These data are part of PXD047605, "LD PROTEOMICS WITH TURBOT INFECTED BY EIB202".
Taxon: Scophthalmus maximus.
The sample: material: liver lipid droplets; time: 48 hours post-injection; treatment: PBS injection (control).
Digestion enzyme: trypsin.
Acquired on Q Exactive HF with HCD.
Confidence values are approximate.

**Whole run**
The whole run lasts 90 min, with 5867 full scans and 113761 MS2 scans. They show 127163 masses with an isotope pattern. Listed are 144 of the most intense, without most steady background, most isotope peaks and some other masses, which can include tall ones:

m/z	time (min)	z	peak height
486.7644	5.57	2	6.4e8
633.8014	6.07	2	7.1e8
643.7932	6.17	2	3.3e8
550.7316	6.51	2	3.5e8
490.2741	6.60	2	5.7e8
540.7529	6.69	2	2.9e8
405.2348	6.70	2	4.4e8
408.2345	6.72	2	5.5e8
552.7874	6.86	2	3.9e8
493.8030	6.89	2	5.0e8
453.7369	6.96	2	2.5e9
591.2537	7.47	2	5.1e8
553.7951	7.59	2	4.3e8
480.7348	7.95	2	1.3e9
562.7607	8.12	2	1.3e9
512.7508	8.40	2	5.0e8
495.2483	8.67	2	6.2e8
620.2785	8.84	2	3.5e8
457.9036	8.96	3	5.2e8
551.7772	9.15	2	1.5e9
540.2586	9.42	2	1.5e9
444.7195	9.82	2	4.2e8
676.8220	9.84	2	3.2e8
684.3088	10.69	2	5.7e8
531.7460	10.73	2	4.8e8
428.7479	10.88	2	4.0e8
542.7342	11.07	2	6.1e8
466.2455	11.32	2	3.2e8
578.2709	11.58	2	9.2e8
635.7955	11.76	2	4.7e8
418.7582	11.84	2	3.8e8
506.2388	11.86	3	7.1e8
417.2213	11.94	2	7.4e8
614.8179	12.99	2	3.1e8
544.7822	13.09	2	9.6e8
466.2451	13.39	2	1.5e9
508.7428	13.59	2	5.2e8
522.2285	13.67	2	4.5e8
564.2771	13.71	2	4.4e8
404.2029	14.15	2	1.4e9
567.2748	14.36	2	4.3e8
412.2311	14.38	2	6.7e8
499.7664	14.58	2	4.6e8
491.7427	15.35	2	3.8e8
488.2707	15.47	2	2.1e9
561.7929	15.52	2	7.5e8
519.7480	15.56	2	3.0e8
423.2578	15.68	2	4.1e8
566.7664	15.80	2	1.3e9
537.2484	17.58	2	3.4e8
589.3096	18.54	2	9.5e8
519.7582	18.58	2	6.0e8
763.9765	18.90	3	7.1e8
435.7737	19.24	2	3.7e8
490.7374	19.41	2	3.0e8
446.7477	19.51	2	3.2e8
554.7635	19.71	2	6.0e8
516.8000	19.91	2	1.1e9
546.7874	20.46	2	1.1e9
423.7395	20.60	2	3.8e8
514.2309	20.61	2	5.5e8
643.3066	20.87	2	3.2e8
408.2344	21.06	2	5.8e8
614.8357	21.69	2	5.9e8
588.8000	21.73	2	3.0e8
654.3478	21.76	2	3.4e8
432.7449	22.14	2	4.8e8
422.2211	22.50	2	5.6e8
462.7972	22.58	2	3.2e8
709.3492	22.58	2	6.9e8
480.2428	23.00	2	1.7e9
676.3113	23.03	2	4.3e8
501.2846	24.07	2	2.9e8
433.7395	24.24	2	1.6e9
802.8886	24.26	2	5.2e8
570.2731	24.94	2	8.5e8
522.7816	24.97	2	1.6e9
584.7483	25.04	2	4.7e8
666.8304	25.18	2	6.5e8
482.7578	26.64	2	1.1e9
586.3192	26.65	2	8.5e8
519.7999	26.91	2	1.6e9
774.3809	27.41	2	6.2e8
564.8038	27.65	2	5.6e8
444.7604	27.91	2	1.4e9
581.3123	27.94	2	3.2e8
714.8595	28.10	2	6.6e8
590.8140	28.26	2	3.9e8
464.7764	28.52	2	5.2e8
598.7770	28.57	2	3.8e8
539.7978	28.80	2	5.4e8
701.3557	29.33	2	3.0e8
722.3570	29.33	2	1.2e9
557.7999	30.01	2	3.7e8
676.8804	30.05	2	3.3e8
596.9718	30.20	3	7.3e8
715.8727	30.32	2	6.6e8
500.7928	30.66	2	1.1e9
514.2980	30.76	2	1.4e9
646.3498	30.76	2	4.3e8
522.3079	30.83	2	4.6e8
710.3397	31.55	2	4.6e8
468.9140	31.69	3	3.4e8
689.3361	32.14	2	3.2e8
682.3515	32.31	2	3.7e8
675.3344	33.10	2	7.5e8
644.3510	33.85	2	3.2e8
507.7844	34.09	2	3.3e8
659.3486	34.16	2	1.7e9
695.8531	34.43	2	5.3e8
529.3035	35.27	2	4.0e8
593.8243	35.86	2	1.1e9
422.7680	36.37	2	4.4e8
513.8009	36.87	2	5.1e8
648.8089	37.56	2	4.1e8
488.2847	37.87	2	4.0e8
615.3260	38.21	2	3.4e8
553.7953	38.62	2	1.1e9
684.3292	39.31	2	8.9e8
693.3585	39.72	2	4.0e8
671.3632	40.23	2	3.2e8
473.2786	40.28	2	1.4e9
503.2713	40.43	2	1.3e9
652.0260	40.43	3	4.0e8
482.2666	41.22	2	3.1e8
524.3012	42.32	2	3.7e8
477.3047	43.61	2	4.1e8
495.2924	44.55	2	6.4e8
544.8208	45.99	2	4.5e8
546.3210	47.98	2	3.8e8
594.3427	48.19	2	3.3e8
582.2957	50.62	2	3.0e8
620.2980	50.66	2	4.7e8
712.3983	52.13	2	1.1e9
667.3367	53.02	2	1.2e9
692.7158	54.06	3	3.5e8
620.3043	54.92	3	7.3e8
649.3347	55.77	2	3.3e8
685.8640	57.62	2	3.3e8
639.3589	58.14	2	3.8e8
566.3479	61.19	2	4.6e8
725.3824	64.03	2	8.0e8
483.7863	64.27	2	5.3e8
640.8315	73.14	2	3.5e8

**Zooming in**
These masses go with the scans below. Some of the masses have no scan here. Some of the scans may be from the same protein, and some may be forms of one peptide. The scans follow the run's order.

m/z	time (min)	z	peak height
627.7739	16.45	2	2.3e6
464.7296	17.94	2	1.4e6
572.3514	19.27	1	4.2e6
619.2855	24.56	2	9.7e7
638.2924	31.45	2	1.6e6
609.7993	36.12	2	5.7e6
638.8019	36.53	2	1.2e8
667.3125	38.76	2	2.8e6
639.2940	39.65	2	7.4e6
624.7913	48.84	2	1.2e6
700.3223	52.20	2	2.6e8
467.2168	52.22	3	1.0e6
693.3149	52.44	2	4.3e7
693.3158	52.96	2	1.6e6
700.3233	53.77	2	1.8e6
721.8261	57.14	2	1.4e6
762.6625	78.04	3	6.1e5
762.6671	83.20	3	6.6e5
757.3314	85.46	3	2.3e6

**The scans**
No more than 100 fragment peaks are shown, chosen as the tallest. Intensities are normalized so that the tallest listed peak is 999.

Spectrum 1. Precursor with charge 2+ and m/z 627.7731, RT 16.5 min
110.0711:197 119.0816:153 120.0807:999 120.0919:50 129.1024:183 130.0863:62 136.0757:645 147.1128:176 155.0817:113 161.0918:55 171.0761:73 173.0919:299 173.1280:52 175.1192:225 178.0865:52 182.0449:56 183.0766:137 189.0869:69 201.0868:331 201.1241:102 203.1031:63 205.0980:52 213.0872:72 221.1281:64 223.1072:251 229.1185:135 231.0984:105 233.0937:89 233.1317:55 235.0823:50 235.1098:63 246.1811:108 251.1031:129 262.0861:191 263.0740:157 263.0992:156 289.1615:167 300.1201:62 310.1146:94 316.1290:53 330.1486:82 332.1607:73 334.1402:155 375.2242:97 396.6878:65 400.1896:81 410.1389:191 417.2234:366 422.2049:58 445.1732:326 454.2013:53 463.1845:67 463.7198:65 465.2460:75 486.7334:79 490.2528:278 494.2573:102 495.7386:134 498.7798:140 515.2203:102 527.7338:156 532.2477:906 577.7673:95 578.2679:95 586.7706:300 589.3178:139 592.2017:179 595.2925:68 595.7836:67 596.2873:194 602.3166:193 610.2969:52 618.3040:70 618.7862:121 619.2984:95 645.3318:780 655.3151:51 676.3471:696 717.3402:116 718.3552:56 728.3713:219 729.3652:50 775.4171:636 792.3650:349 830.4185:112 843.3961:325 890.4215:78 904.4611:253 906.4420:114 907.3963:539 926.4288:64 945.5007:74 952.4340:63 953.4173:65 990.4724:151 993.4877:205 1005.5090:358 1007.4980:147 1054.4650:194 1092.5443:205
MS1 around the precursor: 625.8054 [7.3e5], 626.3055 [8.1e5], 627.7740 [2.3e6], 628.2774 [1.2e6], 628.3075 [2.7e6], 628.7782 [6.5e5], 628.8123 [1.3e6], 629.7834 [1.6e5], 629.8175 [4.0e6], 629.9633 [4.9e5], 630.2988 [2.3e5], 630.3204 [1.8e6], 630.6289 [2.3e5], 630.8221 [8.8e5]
Assignments: Imm-F 120.0807 | y4 532.2477 | y5 645.3318 | y7 907.3963 | y3 417.2234 | y6 792.3650 | b2 201.0868 | b4-18 445.1732 | y7-64 843.3961 | a2 173.0919 | y1 175.1192 | y6-64 728.3713 | y8 1054.4650 | FN(deam)M(ox) internal 410.1389 | y2 289.1615 | y8(2+) 527.7338 | AFN(deam) internal 334.1402 | b2-18 183.0766 | y8-64(2+) 495.7386 | y4-17 515.2203 | b3-18 330.1486 | b4 463.1845 | y6(2+) 396.6878 | y7-64(2+) 422.2049 | y7(2+) 454.2013
ID: EAFN(deam)M(ox)IDQNR
Confidence: very high, 99%
Source protein: EF-hand domain-containing protein (F2P81_021812, A0A6A4S171)

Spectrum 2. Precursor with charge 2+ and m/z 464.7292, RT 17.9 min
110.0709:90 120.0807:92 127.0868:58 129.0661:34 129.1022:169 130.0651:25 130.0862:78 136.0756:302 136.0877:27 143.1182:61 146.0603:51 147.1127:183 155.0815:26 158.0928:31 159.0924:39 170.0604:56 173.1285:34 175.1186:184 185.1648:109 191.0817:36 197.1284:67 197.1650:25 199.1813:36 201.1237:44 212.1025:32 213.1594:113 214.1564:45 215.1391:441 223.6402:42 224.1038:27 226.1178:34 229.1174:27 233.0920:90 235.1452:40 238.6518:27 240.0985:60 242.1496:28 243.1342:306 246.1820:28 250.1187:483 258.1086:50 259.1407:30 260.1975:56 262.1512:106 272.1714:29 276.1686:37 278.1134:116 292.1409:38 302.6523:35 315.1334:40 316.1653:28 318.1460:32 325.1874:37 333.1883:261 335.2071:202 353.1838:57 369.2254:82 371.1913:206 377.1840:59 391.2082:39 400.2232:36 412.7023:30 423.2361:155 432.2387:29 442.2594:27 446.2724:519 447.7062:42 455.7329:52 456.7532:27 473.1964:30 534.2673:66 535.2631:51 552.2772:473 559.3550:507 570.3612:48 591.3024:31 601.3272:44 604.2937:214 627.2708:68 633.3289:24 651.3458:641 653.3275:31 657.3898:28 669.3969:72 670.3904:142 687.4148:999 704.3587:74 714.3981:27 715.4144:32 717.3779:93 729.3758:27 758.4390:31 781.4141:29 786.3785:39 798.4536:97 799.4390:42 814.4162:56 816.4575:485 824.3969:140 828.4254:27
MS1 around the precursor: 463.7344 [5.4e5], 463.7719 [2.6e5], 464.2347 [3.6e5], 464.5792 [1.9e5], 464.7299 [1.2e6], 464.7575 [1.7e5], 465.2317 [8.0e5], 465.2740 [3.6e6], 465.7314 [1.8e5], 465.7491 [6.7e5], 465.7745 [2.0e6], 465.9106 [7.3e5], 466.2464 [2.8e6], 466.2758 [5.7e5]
Assignments: y5 651.3458 | a2 250.1187 | y4 552.2772 | Imm-Y 136.0756 | y1 175.1186 | y3 423.2361 | b2 278.1134 | Imm-F 120.0807 | y4-18 534.2673 | b3 377.1840 | y6 814.4162 | p-18(2+) 455.7329 | y2 276.1686 | y1-17 158.0928 | y2-17 259.1407 | y5-18 633.3289
ID: NYVEFTR
Confidence: very high, 99%
Source protein: EF-hand domain-containing protein (F2P81_021812, A0A6A4S171)

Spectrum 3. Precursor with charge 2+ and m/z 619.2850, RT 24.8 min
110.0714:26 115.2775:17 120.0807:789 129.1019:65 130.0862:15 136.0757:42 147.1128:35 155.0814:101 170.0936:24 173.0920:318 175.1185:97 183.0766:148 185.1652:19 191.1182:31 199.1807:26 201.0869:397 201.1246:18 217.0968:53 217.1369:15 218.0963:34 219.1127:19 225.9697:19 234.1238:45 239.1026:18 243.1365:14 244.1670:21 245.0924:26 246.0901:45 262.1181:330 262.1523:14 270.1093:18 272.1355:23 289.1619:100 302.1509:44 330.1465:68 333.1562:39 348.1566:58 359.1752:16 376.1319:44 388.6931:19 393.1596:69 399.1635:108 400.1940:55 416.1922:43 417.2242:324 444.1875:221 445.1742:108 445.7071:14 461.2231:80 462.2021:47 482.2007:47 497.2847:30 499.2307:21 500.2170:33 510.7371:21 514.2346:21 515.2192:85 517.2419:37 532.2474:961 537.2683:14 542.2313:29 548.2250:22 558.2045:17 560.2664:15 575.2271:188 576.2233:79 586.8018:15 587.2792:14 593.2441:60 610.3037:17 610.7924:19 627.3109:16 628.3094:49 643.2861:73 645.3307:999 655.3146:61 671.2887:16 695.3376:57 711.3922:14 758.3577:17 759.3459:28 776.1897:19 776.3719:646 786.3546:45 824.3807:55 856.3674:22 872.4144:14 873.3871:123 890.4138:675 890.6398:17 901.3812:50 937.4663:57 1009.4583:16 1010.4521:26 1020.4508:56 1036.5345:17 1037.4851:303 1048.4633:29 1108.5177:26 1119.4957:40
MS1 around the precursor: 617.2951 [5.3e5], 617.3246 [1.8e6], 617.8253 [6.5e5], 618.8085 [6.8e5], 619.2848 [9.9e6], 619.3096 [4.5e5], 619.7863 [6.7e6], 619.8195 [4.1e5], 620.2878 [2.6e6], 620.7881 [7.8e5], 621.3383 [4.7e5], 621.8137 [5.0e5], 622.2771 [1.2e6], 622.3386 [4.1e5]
Compared with scan 1, the neutral mass is about 16.98 Da lighter. Recurring here: that scan's b2, y1, y2, y3, y4 and y5. Moved by the same mass, divided by the ion's charge: scan 1's y7 to 890.4138, y7(2+) to 445.7071, y8 to 1037.4851.
Assignments: y5 645.3307 | y4 532.2474 | Imm-F 120.0807 | y7 890.4138 | y6 776.3719 | b2 201.0869 | FN internal 262.1181 | y3 417.2242 | a2 173.0920 | y8 1037.4851 | b4-18 444.1875 | b5-18 575.2271 | b2-18 183.0766 | y7-17 873.3871 | b4-17 445.1742 | y2 289.1619 | y1 175.1185 | y4-17 515.2192 | FNM internal 393.1596 | b3-18 330.1465 | b5 593.2441 | b3 348.1566 | y8-17 1020.4508 | y3-17 400.1940 | y5-17 628.3094 | b4 462.2021 | FN-28 internal 234.1238 | NM internal 246.0901 | AFN internal 333.1562 | NM-28 internal 218.0963 | AF-28 internal 191.1182 | y6-17 759.3459 | y9 1108.5177 | y2-17 272.1355 | y4-18 514.2346 | y8-17(2+) 510.7371 | AF internal 219.1127 | y6(2+) 388.6931 | y6-18 758.3577 | y5-18 627.3109 | NMI internal 359.1752 | y7-18 872.4144 | y7(2+) 445.7071
ID: EAFNMIDQNR
Confidence: very high, 99%
Source protein: EF-hand domain-containing protein (F2P81_021812, A0A6A4S171)

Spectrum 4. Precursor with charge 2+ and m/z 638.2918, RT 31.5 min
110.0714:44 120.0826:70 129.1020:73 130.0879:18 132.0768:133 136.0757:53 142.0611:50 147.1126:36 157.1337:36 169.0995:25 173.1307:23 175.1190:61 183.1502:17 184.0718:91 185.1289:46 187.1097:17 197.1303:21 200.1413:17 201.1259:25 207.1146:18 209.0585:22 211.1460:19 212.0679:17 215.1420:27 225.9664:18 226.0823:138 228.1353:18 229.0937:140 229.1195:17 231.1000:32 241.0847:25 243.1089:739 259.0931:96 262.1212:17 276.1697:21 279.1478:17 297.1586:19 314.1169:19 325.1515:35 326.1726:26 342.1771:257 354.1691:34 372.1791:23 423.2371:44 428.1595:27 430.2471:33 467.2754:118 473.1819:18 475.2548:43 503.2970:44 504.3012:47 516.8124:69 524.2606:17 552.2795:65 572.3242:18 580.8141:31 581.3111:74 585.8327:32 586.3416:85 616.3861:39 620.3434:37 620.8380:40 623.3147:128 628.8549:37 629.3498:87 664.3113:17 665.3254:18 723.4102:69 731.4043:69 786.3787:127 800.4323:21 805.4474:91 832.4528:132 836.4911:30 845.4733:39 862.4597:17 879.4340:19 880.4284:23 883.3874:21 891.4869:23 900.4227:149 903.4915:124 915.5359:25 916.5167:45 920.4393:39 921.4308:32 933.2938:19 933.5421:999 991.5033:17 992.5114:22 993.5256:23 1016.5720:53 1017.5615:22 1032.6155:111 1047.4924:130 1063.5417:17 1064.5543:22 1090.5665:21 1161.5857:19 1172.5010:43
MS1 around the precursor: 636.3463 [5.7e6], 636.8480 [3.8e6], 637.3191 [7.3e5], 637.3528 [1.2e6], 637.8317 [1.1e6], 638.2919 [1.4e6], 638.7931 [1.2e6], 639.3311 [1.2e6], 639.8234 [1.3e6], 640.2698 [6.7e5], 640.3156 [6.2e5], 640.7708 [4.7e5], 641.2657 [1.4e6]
Assignments: y7 900.4227 | b2 229.0937 | y8 1047.4924 | y5 623.3147 | y6 786.3787 | Imm-F 120.0826 | y4 552.2795 | y1 175.1190 | Imm-Y 136.0757 | y3 423.2371 | y2 276.1697 | y7-17 883.3874 | b4-17 473.1819 | b2-17 212.0679
ID: (cam)-GNFNYAEFTR
Confidence: moderate, 65%
Other contenders: none of these [very low, 35%]
Source protein: a variant or close relative of EF-hand domain-containing protein (F2P81_021812, A0A6A4S171), if the peptide is right

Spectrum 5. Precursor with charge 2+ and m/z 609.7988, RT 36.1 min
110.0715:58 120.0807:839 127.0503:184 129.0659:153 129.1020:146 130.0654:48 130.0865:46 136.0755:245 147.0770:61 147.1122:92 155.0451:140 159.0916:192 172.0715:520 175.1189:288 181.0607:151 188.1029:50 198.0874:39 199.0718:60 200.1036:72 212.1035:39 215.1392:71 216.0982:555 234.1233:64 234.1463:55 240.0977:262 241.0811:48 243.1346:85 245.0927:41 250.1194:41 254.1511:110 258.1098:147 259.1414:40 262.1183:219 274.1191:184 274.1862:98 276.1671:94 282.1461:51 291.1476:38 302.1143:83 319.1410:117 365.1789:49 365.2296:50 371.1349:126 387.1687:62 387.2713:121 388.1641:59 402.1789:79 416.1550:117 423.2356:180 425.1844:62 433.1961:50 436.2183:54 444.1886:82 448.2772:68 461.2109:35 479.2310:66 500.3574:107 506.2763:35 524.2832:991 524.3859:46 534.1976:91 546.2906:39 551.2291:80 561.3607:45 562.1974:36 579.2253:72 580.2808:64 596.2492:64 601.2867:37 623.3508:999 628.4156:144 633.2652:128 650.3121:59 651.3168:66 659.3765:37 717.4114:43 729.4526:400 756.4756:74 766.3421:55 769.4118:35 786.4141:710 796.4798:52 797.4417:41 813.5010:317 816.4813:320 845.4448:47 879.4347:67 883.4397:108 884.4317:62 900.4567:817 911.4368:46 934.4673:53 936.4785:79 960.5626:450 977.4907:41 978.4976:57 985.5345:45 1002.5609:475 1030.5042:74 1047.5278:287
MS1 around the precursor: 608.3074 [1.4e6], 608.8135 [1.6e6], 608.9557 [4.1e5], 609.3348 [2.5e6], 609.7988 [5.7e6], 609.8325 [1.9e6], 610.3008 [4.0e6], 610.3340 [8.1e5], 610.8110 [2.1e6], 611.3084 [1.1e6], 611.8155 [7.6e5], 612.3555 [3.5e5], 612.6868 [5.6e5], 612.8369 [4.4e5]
Assignments: y5 623.3508 | y4 524.2832 | Imm-F 120.0807 | y7 900.4567 | y6 786.4141 | b2 172.0715 | y1 175.1189 | y8 1047.5278 | Imm-Y 136.0755 | NF internal 262.1183 | y3 423.2356 | b2-17 155.0451 | b3 319.1410 | b4-17 416.1550 | y7-17 883.4397 | y2 276.1671 | b3-17 302.1143 | y8-17 1030.5042 | b5-17 579.2253 | NF-28 internal 234.1233 | b5 596.2492 | FNY internal 425.1844 | y2-17 259.1414 | a3 291.1476 | p-17(2+) 601.2867 | y4-18 506.2763
ID: GNFNYVTFTR
Confidence: very high, 99%
Source protein: a variant or close relative of EF-hand domain-containing protein (F2P81_021812, A0A6A4S171)
Probably co-isolated: SQWSPALTISK/2 at m/z 609.33, with y1 147.1122 | b2 216.0982 | y2 234.1463 | b3 402.1789 | y4 448.2772 | y5 561.3607 | y7 729.4526 | y8 816.4813 | y9 1002.5609

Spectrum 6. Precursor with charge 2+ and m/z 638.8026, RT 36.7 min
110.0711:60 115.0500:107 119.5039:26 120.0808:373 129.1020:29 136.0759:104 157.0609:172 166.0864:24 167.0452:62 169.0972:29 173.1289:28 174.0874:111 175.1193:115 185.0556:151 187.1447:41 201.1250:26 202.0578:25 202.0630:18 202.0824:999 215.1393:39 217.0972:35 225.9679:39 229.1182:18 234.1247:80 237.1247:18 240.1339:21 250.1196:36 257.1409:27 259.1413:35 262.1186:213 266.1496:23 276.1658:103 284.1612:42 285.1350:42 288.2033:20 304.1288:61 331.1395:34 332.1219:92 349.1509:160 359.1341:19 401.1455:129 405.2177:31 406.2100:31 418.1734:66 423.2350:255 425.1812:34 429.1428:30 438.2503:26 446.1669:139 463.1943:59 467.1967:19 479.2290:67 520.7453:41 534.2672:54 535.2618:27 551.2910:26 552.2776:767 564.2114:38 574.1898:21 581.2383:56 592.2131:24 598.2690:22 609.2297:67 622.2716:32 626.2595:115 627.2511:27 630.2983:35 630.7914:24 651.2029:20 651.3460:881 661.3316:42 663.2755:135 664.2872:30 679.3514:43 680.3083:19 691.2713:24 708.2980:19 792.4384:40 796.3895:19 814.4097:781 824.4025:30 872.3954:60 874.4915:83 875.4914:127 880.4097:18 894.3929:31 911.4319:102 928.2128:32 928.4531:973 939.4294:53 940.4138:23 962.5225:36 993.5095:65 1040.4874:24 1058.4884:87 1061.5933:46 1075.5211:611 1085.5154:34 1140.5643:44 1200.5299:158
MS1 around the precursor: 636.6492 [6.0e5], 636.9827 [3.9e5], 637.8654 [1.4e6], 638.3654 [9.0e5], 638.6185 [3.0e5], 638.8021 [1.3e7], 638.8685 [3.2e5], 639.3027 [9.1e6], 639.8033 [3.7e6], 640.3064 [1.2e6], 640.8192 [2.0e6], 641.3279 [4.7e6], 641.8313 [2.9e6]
Against scan 2, the neutral mass is about 348.15 Da heavier. Recurring here: scan 2's y1, y2, y3, y4, y5 and y6. Shifted by that mass: scan 2's b2 to 626.2595 (b5 here).
Assignments: b2 202.0824 | y7 928.4531 | y5 651.3460 | y6 814.4097 | y4 552.2776 | y8 1075.5211 | Imm-F 120.0808 | y3 423.2350 | NF internal 262.1186 | b3 349.1509 | b2-17 185.0556 | b4-17 446.1669 | b5 626.2595 | y1 175.1193 | a2 174.0874 | Imm-Y 136.0759 | y2 276.1658 | y7-17 911.4319 | b3-17 332.1219 | y8-17 1058.4884 | NF-28 internal 234.1247 | b5-17 609.2297 | b4 463.1943 | y4-18 534.2672 | y2-17 259.1413 | FNY internal 425.1812 | b3-18 331.1395 | y3-17 406.2100 | VE-28 internal 201.1250 | b6-17 708.2980 | VE internal 229.1182
ID: SNFNYVEFTR
Confidence: very high, 99%
Source protein: EF-hand domain-containing protein (F2P81_021812, A0A6A4S171)

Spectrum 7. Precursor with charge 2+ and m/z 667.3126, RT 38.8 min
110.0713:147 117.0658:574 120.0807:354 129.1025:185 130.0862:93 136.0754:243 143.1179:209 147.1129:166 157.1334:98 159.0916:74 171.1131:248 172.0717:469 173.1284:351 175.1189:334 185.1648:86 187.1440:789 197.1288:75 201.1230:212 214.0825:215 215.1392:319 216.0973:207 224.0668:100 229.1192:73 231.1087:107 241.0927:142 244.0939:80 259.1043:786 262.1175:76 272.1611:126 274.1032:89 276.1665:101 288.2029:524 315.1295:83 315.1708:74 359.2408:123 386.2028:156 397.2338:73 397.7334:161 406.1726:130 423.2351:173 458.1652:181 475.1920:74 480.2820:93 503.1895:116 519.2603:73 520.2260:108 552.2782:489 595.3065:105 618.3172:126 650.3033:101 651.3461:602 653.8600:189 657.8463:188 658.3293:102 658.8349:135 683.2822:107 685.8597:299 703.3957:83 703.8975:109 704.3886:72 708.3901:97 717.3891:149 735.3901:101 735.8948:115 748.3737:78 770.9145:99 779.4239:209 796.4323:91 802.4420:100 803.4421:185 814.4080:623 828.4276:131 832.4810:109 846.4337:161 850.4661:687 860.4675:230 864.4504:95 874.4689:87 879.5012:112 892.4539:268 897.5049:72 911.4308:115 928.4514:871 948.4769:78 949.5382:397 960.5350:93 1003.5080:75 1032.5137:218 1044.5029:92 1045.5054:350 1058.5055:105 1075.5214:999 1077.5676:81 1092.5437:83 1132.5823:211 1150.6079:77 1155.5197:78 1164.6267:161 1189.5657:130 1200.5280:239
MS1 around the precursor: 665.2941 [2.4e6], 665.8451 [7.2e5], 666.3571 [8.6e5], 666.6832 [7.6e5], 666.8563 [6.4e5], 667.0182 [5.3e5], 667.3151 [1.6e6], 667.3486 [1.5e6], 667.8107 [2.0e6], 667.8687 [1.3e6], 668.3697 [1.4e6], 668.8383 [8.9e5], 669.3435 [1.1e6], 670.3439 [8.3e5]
Against scan 6, the neutral mass is about 57.02 Da heavier. Recurring here: scan 6's y1, y2, y3, y4, y5, y6, y7 and y8. Shifted by that mass: scan 6's b2 to 259.1043, b3 to 406.1726, b5 to 683.2822.
Assignments: y8 1075.5214 | y7 928.4514 | b2 259.1043 | y6 814.4080 | y5 651.3461 | a1 117.0658 | y4 552.2782 | Imm-F 120.0807 | y1 175.1189 | Imm-Y 136.0754 | y3 423.2351 | b2-18 241.0927 | b3 406.1726 | y9 1189.5657 | b4-17 503.1895 | y7-17 911.4308 | a2 231.1087 | b5 683.2822 | y2 276.1665
ID: (cam)-SNFNYVEFTR
Confidence: moderate, 80%
Other contenders: none of these [very low, 20%]
Source protein: EF-hand domain-containing protein (F2P81_021812, A0A6A4S171), if the peptide is right

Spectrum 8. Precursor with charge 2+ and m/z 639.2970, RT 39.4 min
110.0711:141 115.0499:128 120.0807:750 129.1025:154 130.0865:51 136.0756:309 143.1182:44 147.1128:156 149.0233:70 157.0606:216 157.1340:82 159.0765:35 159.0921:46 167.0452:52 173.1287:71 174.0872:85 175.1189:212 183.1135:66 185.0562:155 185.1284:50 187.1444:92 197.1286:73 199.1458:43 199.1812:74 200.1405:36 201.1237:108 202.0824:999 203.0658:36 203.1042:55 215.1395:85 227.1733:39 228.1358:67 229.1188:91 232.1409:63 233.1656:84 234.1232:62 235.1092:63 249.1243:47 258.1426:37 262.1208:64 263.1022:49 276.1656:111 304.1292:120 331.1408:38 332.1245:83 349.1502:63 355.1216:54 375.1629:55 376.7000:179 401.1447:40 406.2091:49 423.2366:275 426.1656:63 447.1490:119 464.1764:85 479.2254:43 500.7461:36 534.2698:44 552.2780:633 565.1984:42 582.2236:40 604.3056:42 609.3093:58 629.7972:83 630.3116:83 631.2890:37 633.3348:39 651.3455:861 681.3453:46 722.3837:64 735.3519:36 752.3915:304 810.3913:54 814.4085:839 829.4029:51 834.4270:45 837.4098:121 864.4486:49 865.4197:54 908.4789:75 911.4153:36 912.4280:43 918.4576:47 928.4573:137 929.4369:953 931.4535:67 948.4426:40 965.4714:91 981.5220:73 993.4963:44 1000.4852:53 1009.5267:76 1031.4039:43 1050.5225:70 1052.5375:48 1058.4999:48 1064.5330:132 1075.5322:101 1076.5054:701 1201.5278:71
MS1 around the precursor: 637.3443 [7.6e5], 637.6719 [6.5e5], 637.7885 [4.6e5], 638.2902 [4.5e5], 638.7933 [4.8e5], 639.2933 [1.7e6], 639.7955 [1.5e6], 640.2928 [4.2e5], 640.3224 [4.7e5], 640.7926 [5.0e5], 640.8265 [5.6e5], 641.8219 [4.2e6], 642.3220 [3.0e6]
Against scan 6, this peptide measures about 0.99 Da heavier. Shared peaks include scan 6's b2, b3, y1, y2, y3, y4, y5 and y6. Shifted by that mass: that scan's b4 to 464.1764, y7 to 929.4369, y8 to 1076.5054.
Assignments: b2 202.0824 | y7 929.4369 | y5 651.3455 | y6 814.4085 | Imm-F 120.0807 | y8 1076.5054 | y4 552.2780 | Imm-Y 136.0756 | y3 423.2366 | y1 175.1189 | b2-17 185.0562 | b4-17 447.1490 | y2 276.1656 | VE-28 internal 201.1237 | VE internal 229.1188 | b4 464.1764 | a2 174.0872 | b3-17 332.1245 | NF internal 262.1208 | FN(deam)Y internal 426.1656 | FN(deam)-28 internal 235.1092 | b3 349.1502 | NF-28 internal 234.1232 | FN(deam) internal 263.1022 | y3-17 406.2091 | y8-18 1058.4999 | FT internal 249.1243 | y4-18 534.2698 | y5-18 633.3348 | b3-18 331.1408
ID: SNFN(deam)YVEFTR
Confidence: very high, 99%
Source protein: EF-hand domain-containing protein (F2P81_021812, A0A6A4S171)

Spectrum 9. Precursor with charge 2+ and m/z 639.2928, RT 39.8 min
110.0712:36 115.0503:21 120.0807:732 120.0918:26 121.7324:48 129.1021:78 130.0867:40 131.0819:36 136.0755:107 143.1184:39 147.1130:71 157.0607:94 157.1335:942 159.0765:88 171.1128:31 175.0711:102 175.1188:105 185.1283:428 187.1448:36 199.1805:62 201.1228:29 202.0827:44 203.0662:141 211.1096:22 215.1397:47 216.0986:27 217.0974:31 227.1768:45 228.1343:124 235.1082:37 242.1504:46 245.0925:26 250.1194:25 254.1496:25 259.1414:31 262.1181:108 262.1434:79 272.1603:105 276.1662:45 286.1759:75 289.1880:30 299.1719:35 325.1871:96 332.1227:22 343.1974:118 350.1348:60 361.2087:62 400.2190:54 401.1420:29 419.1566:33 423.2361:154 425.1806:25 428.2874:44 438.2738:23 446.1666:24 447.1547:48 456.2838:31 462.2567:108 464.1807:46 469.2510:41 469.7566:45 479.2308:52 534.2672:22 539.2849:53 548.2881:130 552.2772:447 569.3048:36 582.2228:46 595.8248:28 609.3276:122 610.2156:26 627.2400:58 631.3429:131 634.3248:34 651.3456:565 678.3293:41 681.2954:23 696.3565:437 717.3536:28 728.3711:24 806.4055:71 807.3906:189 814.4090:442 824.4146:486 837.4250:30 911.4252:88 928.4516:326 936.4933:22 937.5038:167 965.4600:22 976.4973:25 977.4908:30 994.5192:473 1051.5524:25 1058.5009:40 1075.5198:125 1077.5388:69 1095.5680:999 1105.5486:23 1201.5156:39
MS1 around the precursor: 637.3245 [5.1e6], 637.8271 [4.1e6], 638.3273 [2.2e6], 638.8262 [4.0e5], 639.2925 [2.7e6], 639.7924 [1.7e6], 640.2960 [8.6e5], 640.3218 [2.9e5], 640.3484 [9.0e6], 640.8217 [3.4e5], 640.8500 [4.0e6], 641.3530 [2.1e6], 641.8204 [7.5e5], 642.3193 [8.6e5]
Same precursor as scan 8 and at about the same time. A modification may sit on another residue here, which would move the fragments between the two sites. The peaks in common include scan 8's b4, y1, y2, y3, y4, y5 and y6.
Assignments: Imm-F 120.0807 | y5 651.3456 | y4 552.2772 | y6 814.4090 | y7 928.4516 | y3 423.2361 | b2 203.0662 | y8 1075.5198 | Imm-Y 136.0755 | y1 175.1188 | a2 175.0711 | y7-17 911.4252 | b3 350.1348 | b5 627.2400 | b4-17 447.1547 | b4 464.1807 | y2 276.1662 | y8-17 1058.5009 | y5-17 634.3248 | y2-17 259.1414 | b5-17 610.2156 | FNY internal 425.1806 | b4-18 446.1666 | b3-18 332.1227 | y4-18 534.2672
ID: SN(deam)FNYVEFTR
Confidence: very high, 98%
Source protein: EF-hand domain-containing protein (F2P81_021812, A0A6A4S171)

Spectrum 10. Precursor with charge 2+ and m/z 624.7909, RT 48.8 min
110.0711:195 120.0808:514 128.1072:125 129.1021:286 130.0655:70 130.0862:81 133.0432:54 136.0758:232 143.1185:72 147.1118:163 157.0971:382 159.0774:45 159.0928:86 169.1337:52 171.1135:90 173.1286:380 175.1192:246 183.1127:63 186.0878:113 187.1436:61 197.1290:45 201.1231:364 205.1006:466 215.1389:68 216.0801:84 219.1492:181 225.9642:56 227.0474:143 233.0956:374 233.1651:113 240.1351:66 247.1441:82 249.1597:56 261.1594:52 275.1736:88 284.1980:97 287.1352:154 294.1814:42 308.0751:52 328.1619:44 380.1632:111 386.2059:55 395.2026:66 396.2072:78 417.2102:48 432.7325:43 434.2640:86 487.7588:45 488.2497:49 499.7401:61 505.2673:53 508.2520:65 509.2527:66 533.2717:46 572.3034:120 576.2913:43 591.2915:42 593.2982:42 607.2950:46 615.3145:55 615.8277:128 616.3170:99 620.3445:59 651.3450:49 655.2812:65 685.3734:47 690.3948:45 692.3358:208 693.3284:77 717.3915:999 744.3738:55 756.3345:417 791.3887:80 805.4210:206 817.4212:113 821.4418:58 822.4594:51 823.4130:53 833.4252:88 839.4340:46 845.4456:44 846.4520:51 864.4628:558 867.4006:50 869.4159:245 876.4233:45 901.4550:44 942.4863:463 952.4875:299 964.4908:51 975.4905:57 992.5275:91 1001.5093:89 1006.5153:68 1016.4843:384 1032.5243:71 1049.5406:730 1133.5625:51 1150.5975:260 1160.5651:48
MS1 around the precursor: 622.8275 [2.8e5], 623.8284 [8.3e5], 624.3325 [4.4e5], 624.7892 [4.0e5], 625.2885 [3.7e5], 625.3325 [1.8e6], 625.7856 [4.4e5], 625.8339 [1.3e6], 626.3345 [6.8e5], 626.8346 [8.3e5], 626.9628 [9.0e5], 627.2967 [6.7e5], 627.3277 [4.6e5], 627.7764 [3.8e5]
Assignments: Imm-F 120.0808 | a2 205.1006 | y6 756.3345 | y8 1016.4843 | b2 233.0956 | y8-64 952.4875 | y1 175.1192 | y7 869.4159 | y6-64 692.3358 | y7-64 805.4210 | y2-17 287.1352 | b3 380.1632 | y4 508.2520 | y5 655.2812 | y8-18(2+) 499.7401 | b5-18 576.2913 | y5-64 591.2915
ID: TMFLTM(ox)FGER
Confidence: very high, 99%
Source protein: a variant or close relative of EF-hand domain-containing protein (F2P81_021812, A0A6A4S171)

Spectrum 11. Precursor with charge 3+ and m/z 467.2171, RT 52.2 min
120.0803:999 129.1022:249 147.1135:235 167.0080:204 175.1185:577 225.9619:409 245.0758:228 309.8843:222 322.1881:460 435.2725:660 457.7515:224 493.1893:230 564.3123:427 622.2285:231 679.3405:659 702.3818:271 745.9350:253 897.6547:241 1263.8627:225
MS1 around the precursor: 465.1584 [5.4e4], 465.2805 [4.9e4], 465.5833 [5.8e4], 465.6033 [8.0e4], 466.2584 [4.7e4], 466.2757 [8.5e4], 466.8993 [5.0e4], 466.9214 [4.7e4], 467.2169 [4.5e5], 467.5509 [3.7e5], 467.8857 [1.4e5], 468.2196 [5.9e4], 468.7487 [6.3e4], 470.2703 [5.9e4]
Assignments: Imm-F 120.0803 | y3 435.2725 | y5 679.3405 | y1 175.1185 | y2 322.1881 | y4 564.3123 | b5 622.2285 | b4 493.1893 | DE internal 245.0758
ID: FTDEEVDELFR
Confidence: very high, 99%
Source protein: EF-hand domain-containing protein (F2P81_021812, A0A6A4S171)

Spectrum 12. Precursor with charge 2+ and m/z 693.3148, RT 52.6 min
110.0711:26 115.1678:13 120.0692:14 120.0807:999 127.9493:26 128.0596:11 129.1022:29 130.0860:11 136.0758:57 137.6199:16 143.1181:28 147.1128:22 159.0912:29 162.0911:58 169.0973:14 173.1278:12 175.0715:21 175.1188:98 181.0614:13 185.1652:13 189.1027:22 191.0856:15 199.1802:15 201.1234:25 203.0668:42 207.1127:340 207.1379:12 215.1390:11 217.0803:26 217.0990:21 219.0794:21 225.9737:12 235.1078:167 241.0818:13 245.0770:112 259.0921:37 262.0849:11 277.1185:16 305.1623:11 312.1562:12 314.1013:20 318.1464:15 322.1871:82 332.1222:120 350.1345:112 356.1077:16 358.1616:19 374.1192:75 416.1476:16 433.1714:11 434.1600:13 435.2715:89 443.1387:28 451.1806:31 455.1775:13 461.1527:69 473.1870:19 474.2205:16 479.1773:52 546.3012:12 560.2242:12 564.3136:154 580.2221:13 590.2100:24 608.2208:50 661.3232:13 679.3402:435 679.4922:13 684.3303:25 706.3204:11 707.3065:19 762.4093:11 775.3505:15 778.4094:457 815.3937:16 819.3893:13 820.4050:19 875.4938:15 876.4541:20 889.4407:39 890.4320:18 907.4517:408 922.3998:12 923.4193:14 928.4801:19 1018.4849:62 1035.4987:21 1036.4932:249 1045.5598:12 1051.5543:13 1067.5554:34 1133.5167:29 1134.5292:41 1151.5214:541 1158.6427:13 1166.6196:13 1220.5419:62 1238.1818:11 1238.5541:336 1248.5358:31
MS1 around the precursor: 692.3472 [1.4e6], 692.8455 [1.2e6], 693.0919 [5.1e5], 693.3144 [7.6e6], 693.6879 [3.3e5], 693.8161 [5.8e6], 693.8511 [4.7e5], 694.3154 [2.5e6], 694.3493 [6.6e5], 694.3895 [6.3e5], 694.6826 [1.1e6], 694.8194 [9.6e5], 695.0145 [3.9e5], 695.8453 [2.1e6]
Assignments: Imm-F 120.0807 | y9 1151.5214 | y6 778.4094 | y5 679.3402 | y7 907.4517 | a2 207.1127 | y10 1238.5541 | y8 1036.4932 | b2 235.1078 | y4 564.3136 | b3-18 332.1222 | DE internal 245.0770 | b3 350.1345 | y1 175.1188 | y3 435.2715 | y2 322.1871 | DEE internal 374.1192 | SDEE internal 461.1527 | y10-18 1220.5419 | y8-18 1018.4849 | b4 479.1773 | b5 608.2208 | SD internal 203.0668 | y7-18 889.4407 | EE internal 259.0921 | a4 451.1806 | y9-18 1133.5167 | DE-28 internal 217.0803 | b5-18 590.2100 | SD-28 internal 175.0715 | b2-18 217.0990 | DEEV internal 473.1870 | EEV internal 358.1616 | y7-17 890.4320 | DEE-18 internal 356.1077 | a5 580.2221 | EE-18 internal 241.0818 | y4-18 546.3012 | y2-17 305.1623
ID: FSDEEVDELFR
Confidence: very high, 99%
Source protein: a variant or close relative of EF-hand domain-containing protein (F2P81_021812, A0A6A4S171)

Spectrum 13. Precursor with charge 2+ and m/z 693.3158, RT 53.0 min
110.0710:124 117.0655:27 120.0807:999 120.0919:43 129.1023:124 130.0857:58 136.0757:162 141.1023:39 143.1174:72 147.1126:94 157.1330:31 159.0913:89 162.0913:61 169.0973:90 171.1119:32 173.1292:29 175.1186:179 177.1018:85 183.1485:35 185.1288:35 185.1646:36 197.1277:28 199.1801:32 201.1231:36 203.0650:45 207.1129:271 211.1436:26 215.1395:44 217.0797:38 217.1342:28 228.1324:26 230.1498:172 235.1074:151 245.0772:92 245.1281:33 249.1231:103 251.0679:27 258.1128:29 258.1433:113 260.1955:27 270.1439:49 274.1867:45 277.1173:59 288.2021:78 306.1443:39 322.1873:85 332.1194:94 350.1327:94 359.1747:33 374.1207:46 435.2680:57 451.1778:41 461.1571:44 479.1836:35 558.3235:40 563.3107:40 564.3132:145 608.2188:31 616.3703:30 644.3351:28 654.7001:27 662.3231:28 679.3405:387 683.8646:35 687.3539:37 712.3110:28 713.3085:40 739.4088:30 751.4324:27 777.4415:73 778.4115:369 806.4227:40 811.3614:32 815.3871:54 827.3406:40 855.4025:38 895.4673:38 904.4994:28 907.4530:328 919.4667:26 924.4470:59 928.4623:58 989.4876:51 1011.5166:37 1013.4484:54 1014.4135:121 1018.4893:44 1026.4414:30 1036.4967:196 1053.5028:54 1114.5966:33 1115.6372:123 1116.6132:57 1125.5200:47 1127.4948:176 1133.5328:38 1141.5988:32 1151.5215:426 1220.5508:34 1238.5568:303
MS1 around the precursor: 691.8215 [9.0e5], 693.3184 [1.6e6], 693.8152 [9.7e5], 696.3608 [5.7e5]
The same precursor as scan 12 and at about the same time. Recurring here: that scan's y3, y4, y5, y6, y7, y8, y9 and y10.
Assignments: Imm-F 120.0807 | y9 1151.5215 | y5 679.3405 | y6 778.4115 | y7 907.4530 | y10 1238.5568 | a2 207.1129 | y8 1036.4967 | y1 175.1186 | b2 235.1074 | y4 564.3132 | b3-18 332.1194 | b3 350.1327 | DE internal 245.0772 | y2 322.1873 | y3 435.2680 | DEE internal 374.1207 | SD internal 203.0650 | y8-18 1018.4893 | DE-28 internal 217.0797 | y10-18 1220.5508 | b5 608.2188
ID: FSDEEVDELFR
Confidence: very high, 99%
Source protein: a variant or close relative of EF-hand domain-containing protein (F2P81_021812, A0A6A4S171)

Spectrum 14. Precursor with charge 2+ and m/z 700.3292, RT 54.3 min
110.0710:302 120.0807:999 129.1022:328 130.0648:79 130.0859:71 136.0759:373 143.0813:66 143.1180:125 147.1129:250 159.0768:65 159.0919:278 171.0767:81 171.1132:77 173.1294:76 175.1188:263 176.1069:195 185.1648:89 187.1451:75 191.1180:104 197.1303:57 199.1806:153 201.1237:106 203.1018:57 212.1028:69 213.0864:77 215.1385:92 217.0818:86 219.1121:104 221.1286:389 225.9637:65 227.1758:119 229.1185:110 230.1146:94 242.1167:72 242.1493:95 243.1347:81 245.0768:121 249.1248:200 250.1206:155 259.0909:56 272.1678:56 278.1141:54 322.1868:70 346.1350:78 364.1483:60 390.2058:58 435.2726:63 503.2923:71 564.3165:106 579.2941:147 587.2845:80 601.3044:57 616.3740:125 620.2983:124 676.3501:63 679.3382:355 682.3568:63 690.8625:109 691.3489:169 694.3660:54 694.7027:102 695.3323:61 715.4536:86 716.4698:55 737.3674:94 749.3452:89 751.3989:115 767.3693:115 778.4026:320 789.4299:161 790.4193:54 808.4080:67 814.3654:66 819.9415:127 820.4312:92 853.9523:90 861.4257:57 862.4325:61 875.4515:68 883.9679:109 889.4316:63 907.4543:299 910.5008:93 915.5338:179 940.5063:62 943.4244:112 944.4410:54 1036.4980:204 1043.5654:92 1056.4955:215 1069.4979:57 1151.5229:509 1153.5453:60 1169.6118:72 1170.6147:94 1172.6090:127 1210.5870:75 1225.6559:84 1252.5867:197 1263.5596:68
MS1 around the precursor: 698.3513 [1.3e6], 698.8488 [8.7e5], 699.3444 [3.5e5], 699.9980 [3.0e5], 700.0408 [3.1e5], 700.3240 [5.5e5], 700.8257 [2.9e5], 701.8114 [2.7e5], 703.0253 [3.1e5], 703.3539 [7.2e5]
Same neutral mass as scan 11, at another charge, but 2 min later. The peaks in common include scan 11's y1, y2, y3, y4 and y5.
Assignments: Imm-F 120.0807 | y9 1151.5229 | a2 221.1286 | y5 679.3382 | y6 778.4026 | y7 907.4543 | y1 175.1188 | y8 1036.4980 | b2 249.1248 | y10 1252.5867 | y4 564.3165 | b3-18 346.1350 | y2 322.1868 | y7-18 889.4316 | y3 435.2726 | b3 364.1483 | ELF internal 390.2058
ID: FTDEEVDELFR
Confidence: high, 90%
Source protein: EF-hand domain-containing protein (F2P81_021812, A0A6A4S171)

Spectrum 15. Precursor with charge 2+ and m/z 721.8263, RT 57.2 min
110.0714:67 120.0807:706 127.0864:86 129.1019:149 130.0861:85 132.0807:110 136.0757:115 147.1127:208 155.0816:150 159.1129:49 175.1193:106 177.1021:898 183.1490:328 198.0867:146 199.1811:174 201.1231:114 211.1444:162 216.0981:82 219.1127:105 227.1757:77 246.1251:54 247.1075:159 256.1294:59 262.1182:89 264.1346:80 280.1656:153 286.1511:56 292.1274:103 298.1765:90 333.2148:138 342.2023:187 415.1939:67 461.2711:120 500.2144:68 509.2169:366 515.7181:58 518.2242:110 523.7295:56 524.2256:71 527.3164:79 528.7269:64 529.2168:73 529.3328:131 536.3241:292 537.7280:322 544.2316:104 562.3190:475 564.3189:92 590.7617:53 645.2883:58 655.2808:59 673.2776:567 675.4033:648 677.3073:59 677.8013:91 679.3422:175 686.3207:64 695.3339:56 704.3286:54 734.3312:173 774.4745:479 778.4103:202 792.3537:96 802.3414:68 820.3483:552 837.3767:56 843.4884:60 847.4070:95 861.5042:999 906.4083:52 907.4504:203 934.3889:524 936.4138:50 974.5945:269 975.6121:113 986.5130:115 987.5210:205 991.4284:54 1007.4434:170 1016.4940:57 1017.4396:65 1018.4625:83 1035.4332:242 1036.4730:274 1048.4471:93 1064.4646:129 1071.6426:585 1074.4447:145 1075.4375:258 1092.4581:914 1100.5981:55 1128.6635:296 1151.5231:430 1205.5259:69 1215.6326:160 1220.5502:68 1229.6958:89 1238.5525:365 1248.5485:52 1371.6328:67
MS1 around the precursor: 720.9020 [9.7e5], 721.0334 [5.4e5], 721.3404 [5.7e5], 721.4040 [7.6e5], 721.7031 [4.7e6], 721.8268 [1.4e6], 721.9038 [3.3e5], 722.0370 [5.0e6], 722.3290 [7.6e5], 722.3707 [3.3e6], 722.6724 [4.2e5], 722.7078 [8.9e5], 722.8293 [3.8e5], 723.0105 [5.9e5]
Compared with scan 13, this peptide measures about 57.02 Da heavier. Shared peaks include scan 13's y1, y4, y5, y6, y7, y9 and y10. Shifted by that mass: scan 13's b2 to 292.1274.
Assignments: a1 177.1021 | Imm-F 120.0807 | y9 1151.5231 | y10 1238.5525 | y7 907.4504 | y6 778.4103 | y5 679.3422 | y1 175.1193 | b2 292.1274 | y4 564.3189 | a2 264.1346 | y10-18 1220.5502
ID: (cam)-FSDEEVDELFR
Confidence: moderate, 65%
Other contenders: none of these [very low, 35%]
Source protein: a variant or close relative of EF-hand domain-containing protein (F2P81_021812, A0A6A4S171), if the peptide is right

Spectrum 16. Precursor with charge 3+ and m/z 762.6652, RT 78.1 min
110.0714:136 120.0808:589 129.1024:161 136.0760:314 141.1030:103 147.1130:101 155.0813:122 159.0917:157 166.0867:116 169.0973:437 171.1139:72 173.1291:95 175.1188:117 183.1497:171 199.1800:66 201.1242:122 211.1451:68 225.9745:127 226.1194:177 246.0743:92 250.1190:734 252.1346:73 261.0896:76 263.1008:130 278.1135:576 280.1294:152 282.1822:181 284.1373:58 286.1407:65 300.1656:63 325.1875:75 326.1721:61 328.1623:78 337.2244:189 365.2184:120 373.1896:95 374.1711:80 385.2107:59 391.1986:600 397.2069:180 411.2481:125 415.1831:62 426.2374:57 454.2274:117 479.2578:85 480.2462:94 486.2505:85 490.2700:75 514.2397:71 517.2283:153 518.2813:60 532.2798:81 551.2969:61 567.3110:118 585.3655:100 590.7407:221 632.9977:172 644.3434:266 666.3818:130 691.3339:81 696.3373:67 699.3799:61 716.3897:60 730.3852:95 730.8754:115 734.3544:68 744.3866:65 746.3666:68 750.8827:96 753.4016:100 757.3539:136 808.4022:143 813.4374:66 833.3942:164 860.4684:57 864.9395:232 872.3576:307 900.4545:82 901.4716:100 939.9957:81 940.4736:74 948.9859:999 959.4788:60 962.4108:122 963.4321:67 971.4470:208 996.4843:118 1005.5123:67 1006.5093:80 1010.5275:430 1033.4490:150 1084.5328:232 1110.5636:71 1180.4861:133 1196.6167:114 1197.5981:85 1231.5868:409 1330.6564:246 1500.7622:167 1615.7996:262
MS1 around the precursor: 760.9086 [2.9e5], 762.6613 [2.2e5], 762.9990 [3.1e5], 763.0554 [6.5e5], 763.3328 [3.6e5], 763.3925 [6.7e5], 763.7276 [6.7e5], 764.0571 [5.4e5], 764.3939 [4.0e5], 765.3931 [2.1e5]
Assignments: Imm-F 120.0808 | Imm-Y 136.0760 | y6 644.3434 | y2 280.1294 | b9 1033.4490 | b10 1180.4861 | y2-17 263.1008 | b8 962.4108 | y1 166.0867 | y4 490.2700
ID: NPTDEYLEAM(ox)MMEAPGPINF
Confidence: high, 85%
Other contenders: none of these [very low, 15%]
Source protein: EF-hand domain-containing protein (F2P81_021812, A0A6A4S171)

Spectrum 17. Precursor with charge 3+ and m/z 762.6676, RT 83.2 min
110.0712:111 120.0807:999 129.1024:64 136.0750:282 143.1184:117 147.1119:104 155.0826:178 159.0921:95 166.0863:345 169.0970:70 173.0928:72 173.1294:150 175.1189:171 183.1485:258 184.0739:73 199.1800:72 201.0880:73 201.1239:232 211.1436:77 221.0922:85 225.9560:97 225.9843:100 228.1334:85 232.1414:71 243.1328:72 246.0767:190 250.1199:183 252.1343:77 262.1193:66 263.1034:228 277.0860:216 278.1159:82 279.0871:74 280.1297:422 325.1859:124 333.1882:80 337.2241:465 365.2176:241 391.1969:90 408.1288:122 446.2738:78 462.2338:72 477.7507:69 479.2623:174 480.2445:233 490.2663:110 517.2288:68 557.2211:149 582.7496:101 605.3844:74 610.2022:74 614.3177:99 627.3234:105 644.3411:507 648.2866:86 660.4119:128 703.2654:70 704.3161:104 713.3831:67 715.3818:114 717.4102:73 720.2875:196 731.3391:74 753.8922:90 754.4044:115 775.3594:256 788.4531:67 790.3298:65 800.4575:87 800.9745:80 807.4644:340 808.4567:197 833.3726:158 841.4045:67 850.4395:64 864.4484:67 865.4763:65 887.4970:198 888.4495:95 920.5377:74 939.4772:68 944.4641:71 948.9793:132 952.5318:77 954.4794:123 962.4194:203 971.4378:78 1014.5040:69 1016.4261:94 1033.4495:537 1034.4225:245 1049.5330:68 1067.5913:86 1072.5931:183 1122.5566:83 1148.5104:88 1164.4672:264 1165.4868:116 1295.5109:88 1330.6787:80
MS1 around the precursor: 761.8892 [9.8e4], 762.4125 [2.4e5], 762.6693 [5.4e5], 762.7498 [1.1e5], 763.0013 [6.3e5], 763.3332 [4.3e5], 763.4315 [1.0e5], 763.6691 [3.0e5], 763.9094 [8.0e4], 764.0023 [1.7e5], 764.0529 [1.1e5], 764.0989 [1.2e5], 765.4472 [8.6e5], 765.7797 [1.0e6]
Same precursor as scan 16, but 5 min later. A modification may sit on another residue here, which would move the fragments between the two sites. The peaks in common include scan 16's b8, b9, y1, y2, y4 and y6.
Assignments: Imm-F 120.0807 | b9 1033.4495 | y6 644.3411 | y2 280.1297 | y1 166.0863 | Imm-Y 136.0750 | PGPI internal 365.2176 | y2-17 263.1034 | b8 962.4194 | b6 720.2875 | PGPIN internal 479.2623 | b7 833.3726 | b5 557.2211 | PIN internal 325.1859 | MM(ox)E internal 408.1288 | y7 715.3818 | y4 490.2663 | y6-17 627.3234 | b9-17 1016.4261 | b11 1295.5109 | PGP internal 252.1343 | b6-17 703.2654 | y2-18 262.1193
ID: NPTDEYLEAMMM(ox)EAPGPINF
Confidence: low, 55%
Other contenders: NPTDEYLEAMM(ox)MEAPGPINF [very low, 35%]
Localization is not certain.
Source protein: EF-hand domain-containing protein (F2P81_021812, A0A6A4S171)

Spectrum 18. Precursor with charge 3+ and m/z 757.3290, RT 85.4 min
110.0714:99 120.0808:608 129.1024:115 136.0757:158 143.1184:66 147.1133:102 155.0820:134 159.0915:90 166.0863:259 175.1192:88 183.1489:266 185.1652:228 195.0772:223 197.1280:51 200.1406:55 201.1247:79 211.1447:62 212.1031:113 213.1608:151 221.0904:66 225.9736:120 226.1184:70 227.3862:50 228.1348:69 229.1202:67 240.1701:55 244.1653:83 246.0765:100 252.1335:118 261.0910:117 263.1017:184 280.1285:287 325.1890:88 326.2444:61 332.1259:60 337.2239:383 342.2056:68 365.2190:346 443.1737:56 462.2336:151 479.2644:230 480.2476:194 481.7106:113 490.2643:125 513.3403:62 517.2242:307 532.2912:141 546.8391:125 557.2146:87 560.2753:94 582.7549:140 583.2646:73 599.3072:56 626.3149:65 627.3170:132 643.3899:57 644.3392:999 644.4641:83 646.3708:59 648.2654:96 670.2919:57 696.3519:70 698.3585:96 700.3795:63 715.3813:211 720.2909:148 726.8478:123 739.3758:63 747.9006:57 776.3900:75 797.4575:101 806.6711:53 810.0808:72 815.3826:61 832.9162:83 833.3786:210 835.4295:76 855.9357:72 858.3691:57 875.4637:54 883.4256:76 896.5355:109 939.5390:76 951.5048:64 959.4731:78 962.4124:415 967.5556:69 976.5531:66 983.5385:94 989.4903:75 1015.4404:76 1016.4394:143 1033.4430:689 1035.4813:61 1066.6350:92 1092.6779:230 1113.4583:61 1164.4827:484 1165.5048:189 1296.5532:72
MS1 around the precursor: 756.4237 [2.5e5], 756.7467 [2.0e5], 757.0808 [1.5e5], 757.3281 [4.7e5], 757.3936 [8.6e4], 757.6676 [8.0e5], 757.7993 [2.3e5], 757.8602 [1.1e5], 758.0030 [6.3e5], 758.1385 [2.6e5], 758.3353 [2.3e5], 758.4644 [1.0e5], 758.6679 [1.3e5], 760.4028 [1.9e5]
Compared with scan 16, this peptide measures about 16.01 Da lighter. Shared peaks include that scan's b8, b9, y1, y2, y4 and y6. Shifted by that mass: that scan's b10 to 1164.4827.
Assignments: y6 644.3392 | b9 1033.4430 | Imm-F 120.0808 | b10 1164.4827 | b8 962.4124 | PGPI internal 365.2190 | y2 280.1285 | PI-28 internal 183.1489 | y1 166.0863 | PGPIN internal 479.2644 | b2-17 195.0772 | y7 715.3813 | b7 833.3786 | y2-17 263.1017 | Imm-Y 136.0757 | b6 720.2909 | b9-17 1016.4394 | PG internal 155.0820 | y6-17 627.3170 | y4 490.2643 | PGP internal 252.1335 | ME internal 261.0910 | b2 212.1031 | y7-17 698.3585 | PIN internal 325.1890 | b5 557.2146 | b9-18 1015.4404 | APG internal 226.1184 | IN internal 228.1348 | PI internal 211.1447 | EAM internal 332.1259 | PTDE internal 443.1737 | IN-28 internal 200.1406
ID: NPTDEYLEAMMMEAPGPINF
Confidence: very high, 99%
Source protein: EF-hand domain-containing protein (F2P81_021812, A0A6A4S171)

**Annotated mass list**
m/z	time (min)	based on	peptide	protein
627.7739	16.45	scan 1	EAFN(deam)M(ox)IDQNR	EF-hand domain-containing protein (A0A6A4S171)
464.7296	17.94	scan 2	NYVEFTR	EF-hand domain-containing protein (A0A6A4S171)
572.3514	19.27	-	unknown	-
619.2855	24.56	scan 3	EAFNMIDQNR	EF-hand domain-containing protein (A0A6A4S171)
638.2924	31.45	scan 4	(cam)-GNFNYAEFTR (uncertain)	a variant or close relative of EF-hand domain-containing protein (A0A6A4S171), if the peptide is right
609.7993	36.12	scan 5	GNFNYVTFTR	a variant or close relative of EF-hand domain-containing protein (A0A6A4S171)
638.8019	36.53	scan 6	SNFNYVEFTR	EF-hand domain-containing protein (A0A6A4S171)
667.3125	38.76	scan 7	(cam)-SNFNYVEFTR (uncertain)	EF-hand domain-containing protein (A0A6A4S171), if the peptide is right
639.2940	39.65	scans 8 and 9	SNFN(deam)YVEFTR	EF-hand domain-containing protein (A0A6A4S171)
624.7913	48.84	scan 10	TMFLTM(ox)FGER	a variant or close relative of EF-hand domain-containing protein (A0A6A4S171)
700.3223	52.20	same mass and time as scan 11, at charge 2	FTDEEVDELFR	EF-hand domain-containing protein (A0A6A4S171)
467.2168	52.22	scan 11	FTDEEVDELFR	EF-hand domain-containing protein (A0A6A4S171)
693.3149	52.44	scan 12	FSDEEVDELFR	a variant or close relative of EF-hand domain-containing protein (A0A6A4S171)
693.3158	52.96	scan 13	FSDEEVDELFR	a variant or close relative of EF-hand domain-containing protein (A0A6A4S171)
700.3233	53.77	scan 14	FTDEEVDELFR	EF-hand domain-containing protein (A0A6A4S171)
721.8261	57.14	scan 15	(cam)-FSDEEVDELFR (uncertain)	a variant or close relative of EF-hand domain-containing protein (A0A6A4S171), if the peptide is right
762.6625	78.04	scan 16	NPTDEYLEAM(ox)MMEAPGPINF	EF-hand domain-containing protein (A0A6A4S171)
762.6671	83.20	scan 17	NPTDEYLEAMMM(ox)EAPGPINF (site uncertain)	EF-hand domain-containing protein (A0A6A4S171)
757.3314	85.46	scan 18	NPTDEYLEAMMMEAPGPINF	EF-hand domain-containing protein (A0A6A4S171)

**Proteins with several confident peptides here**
- Scans 1, 2, 3, 5, 6, 8, 9, 10, 11, 12, 13, 14, 16, 17 and 18: 8 peptides of EF-hand domain-containing protein (F2P81_021812, A0A6A4S171) or of its close relatives. Scans 4, 7 and 15 may belong here too.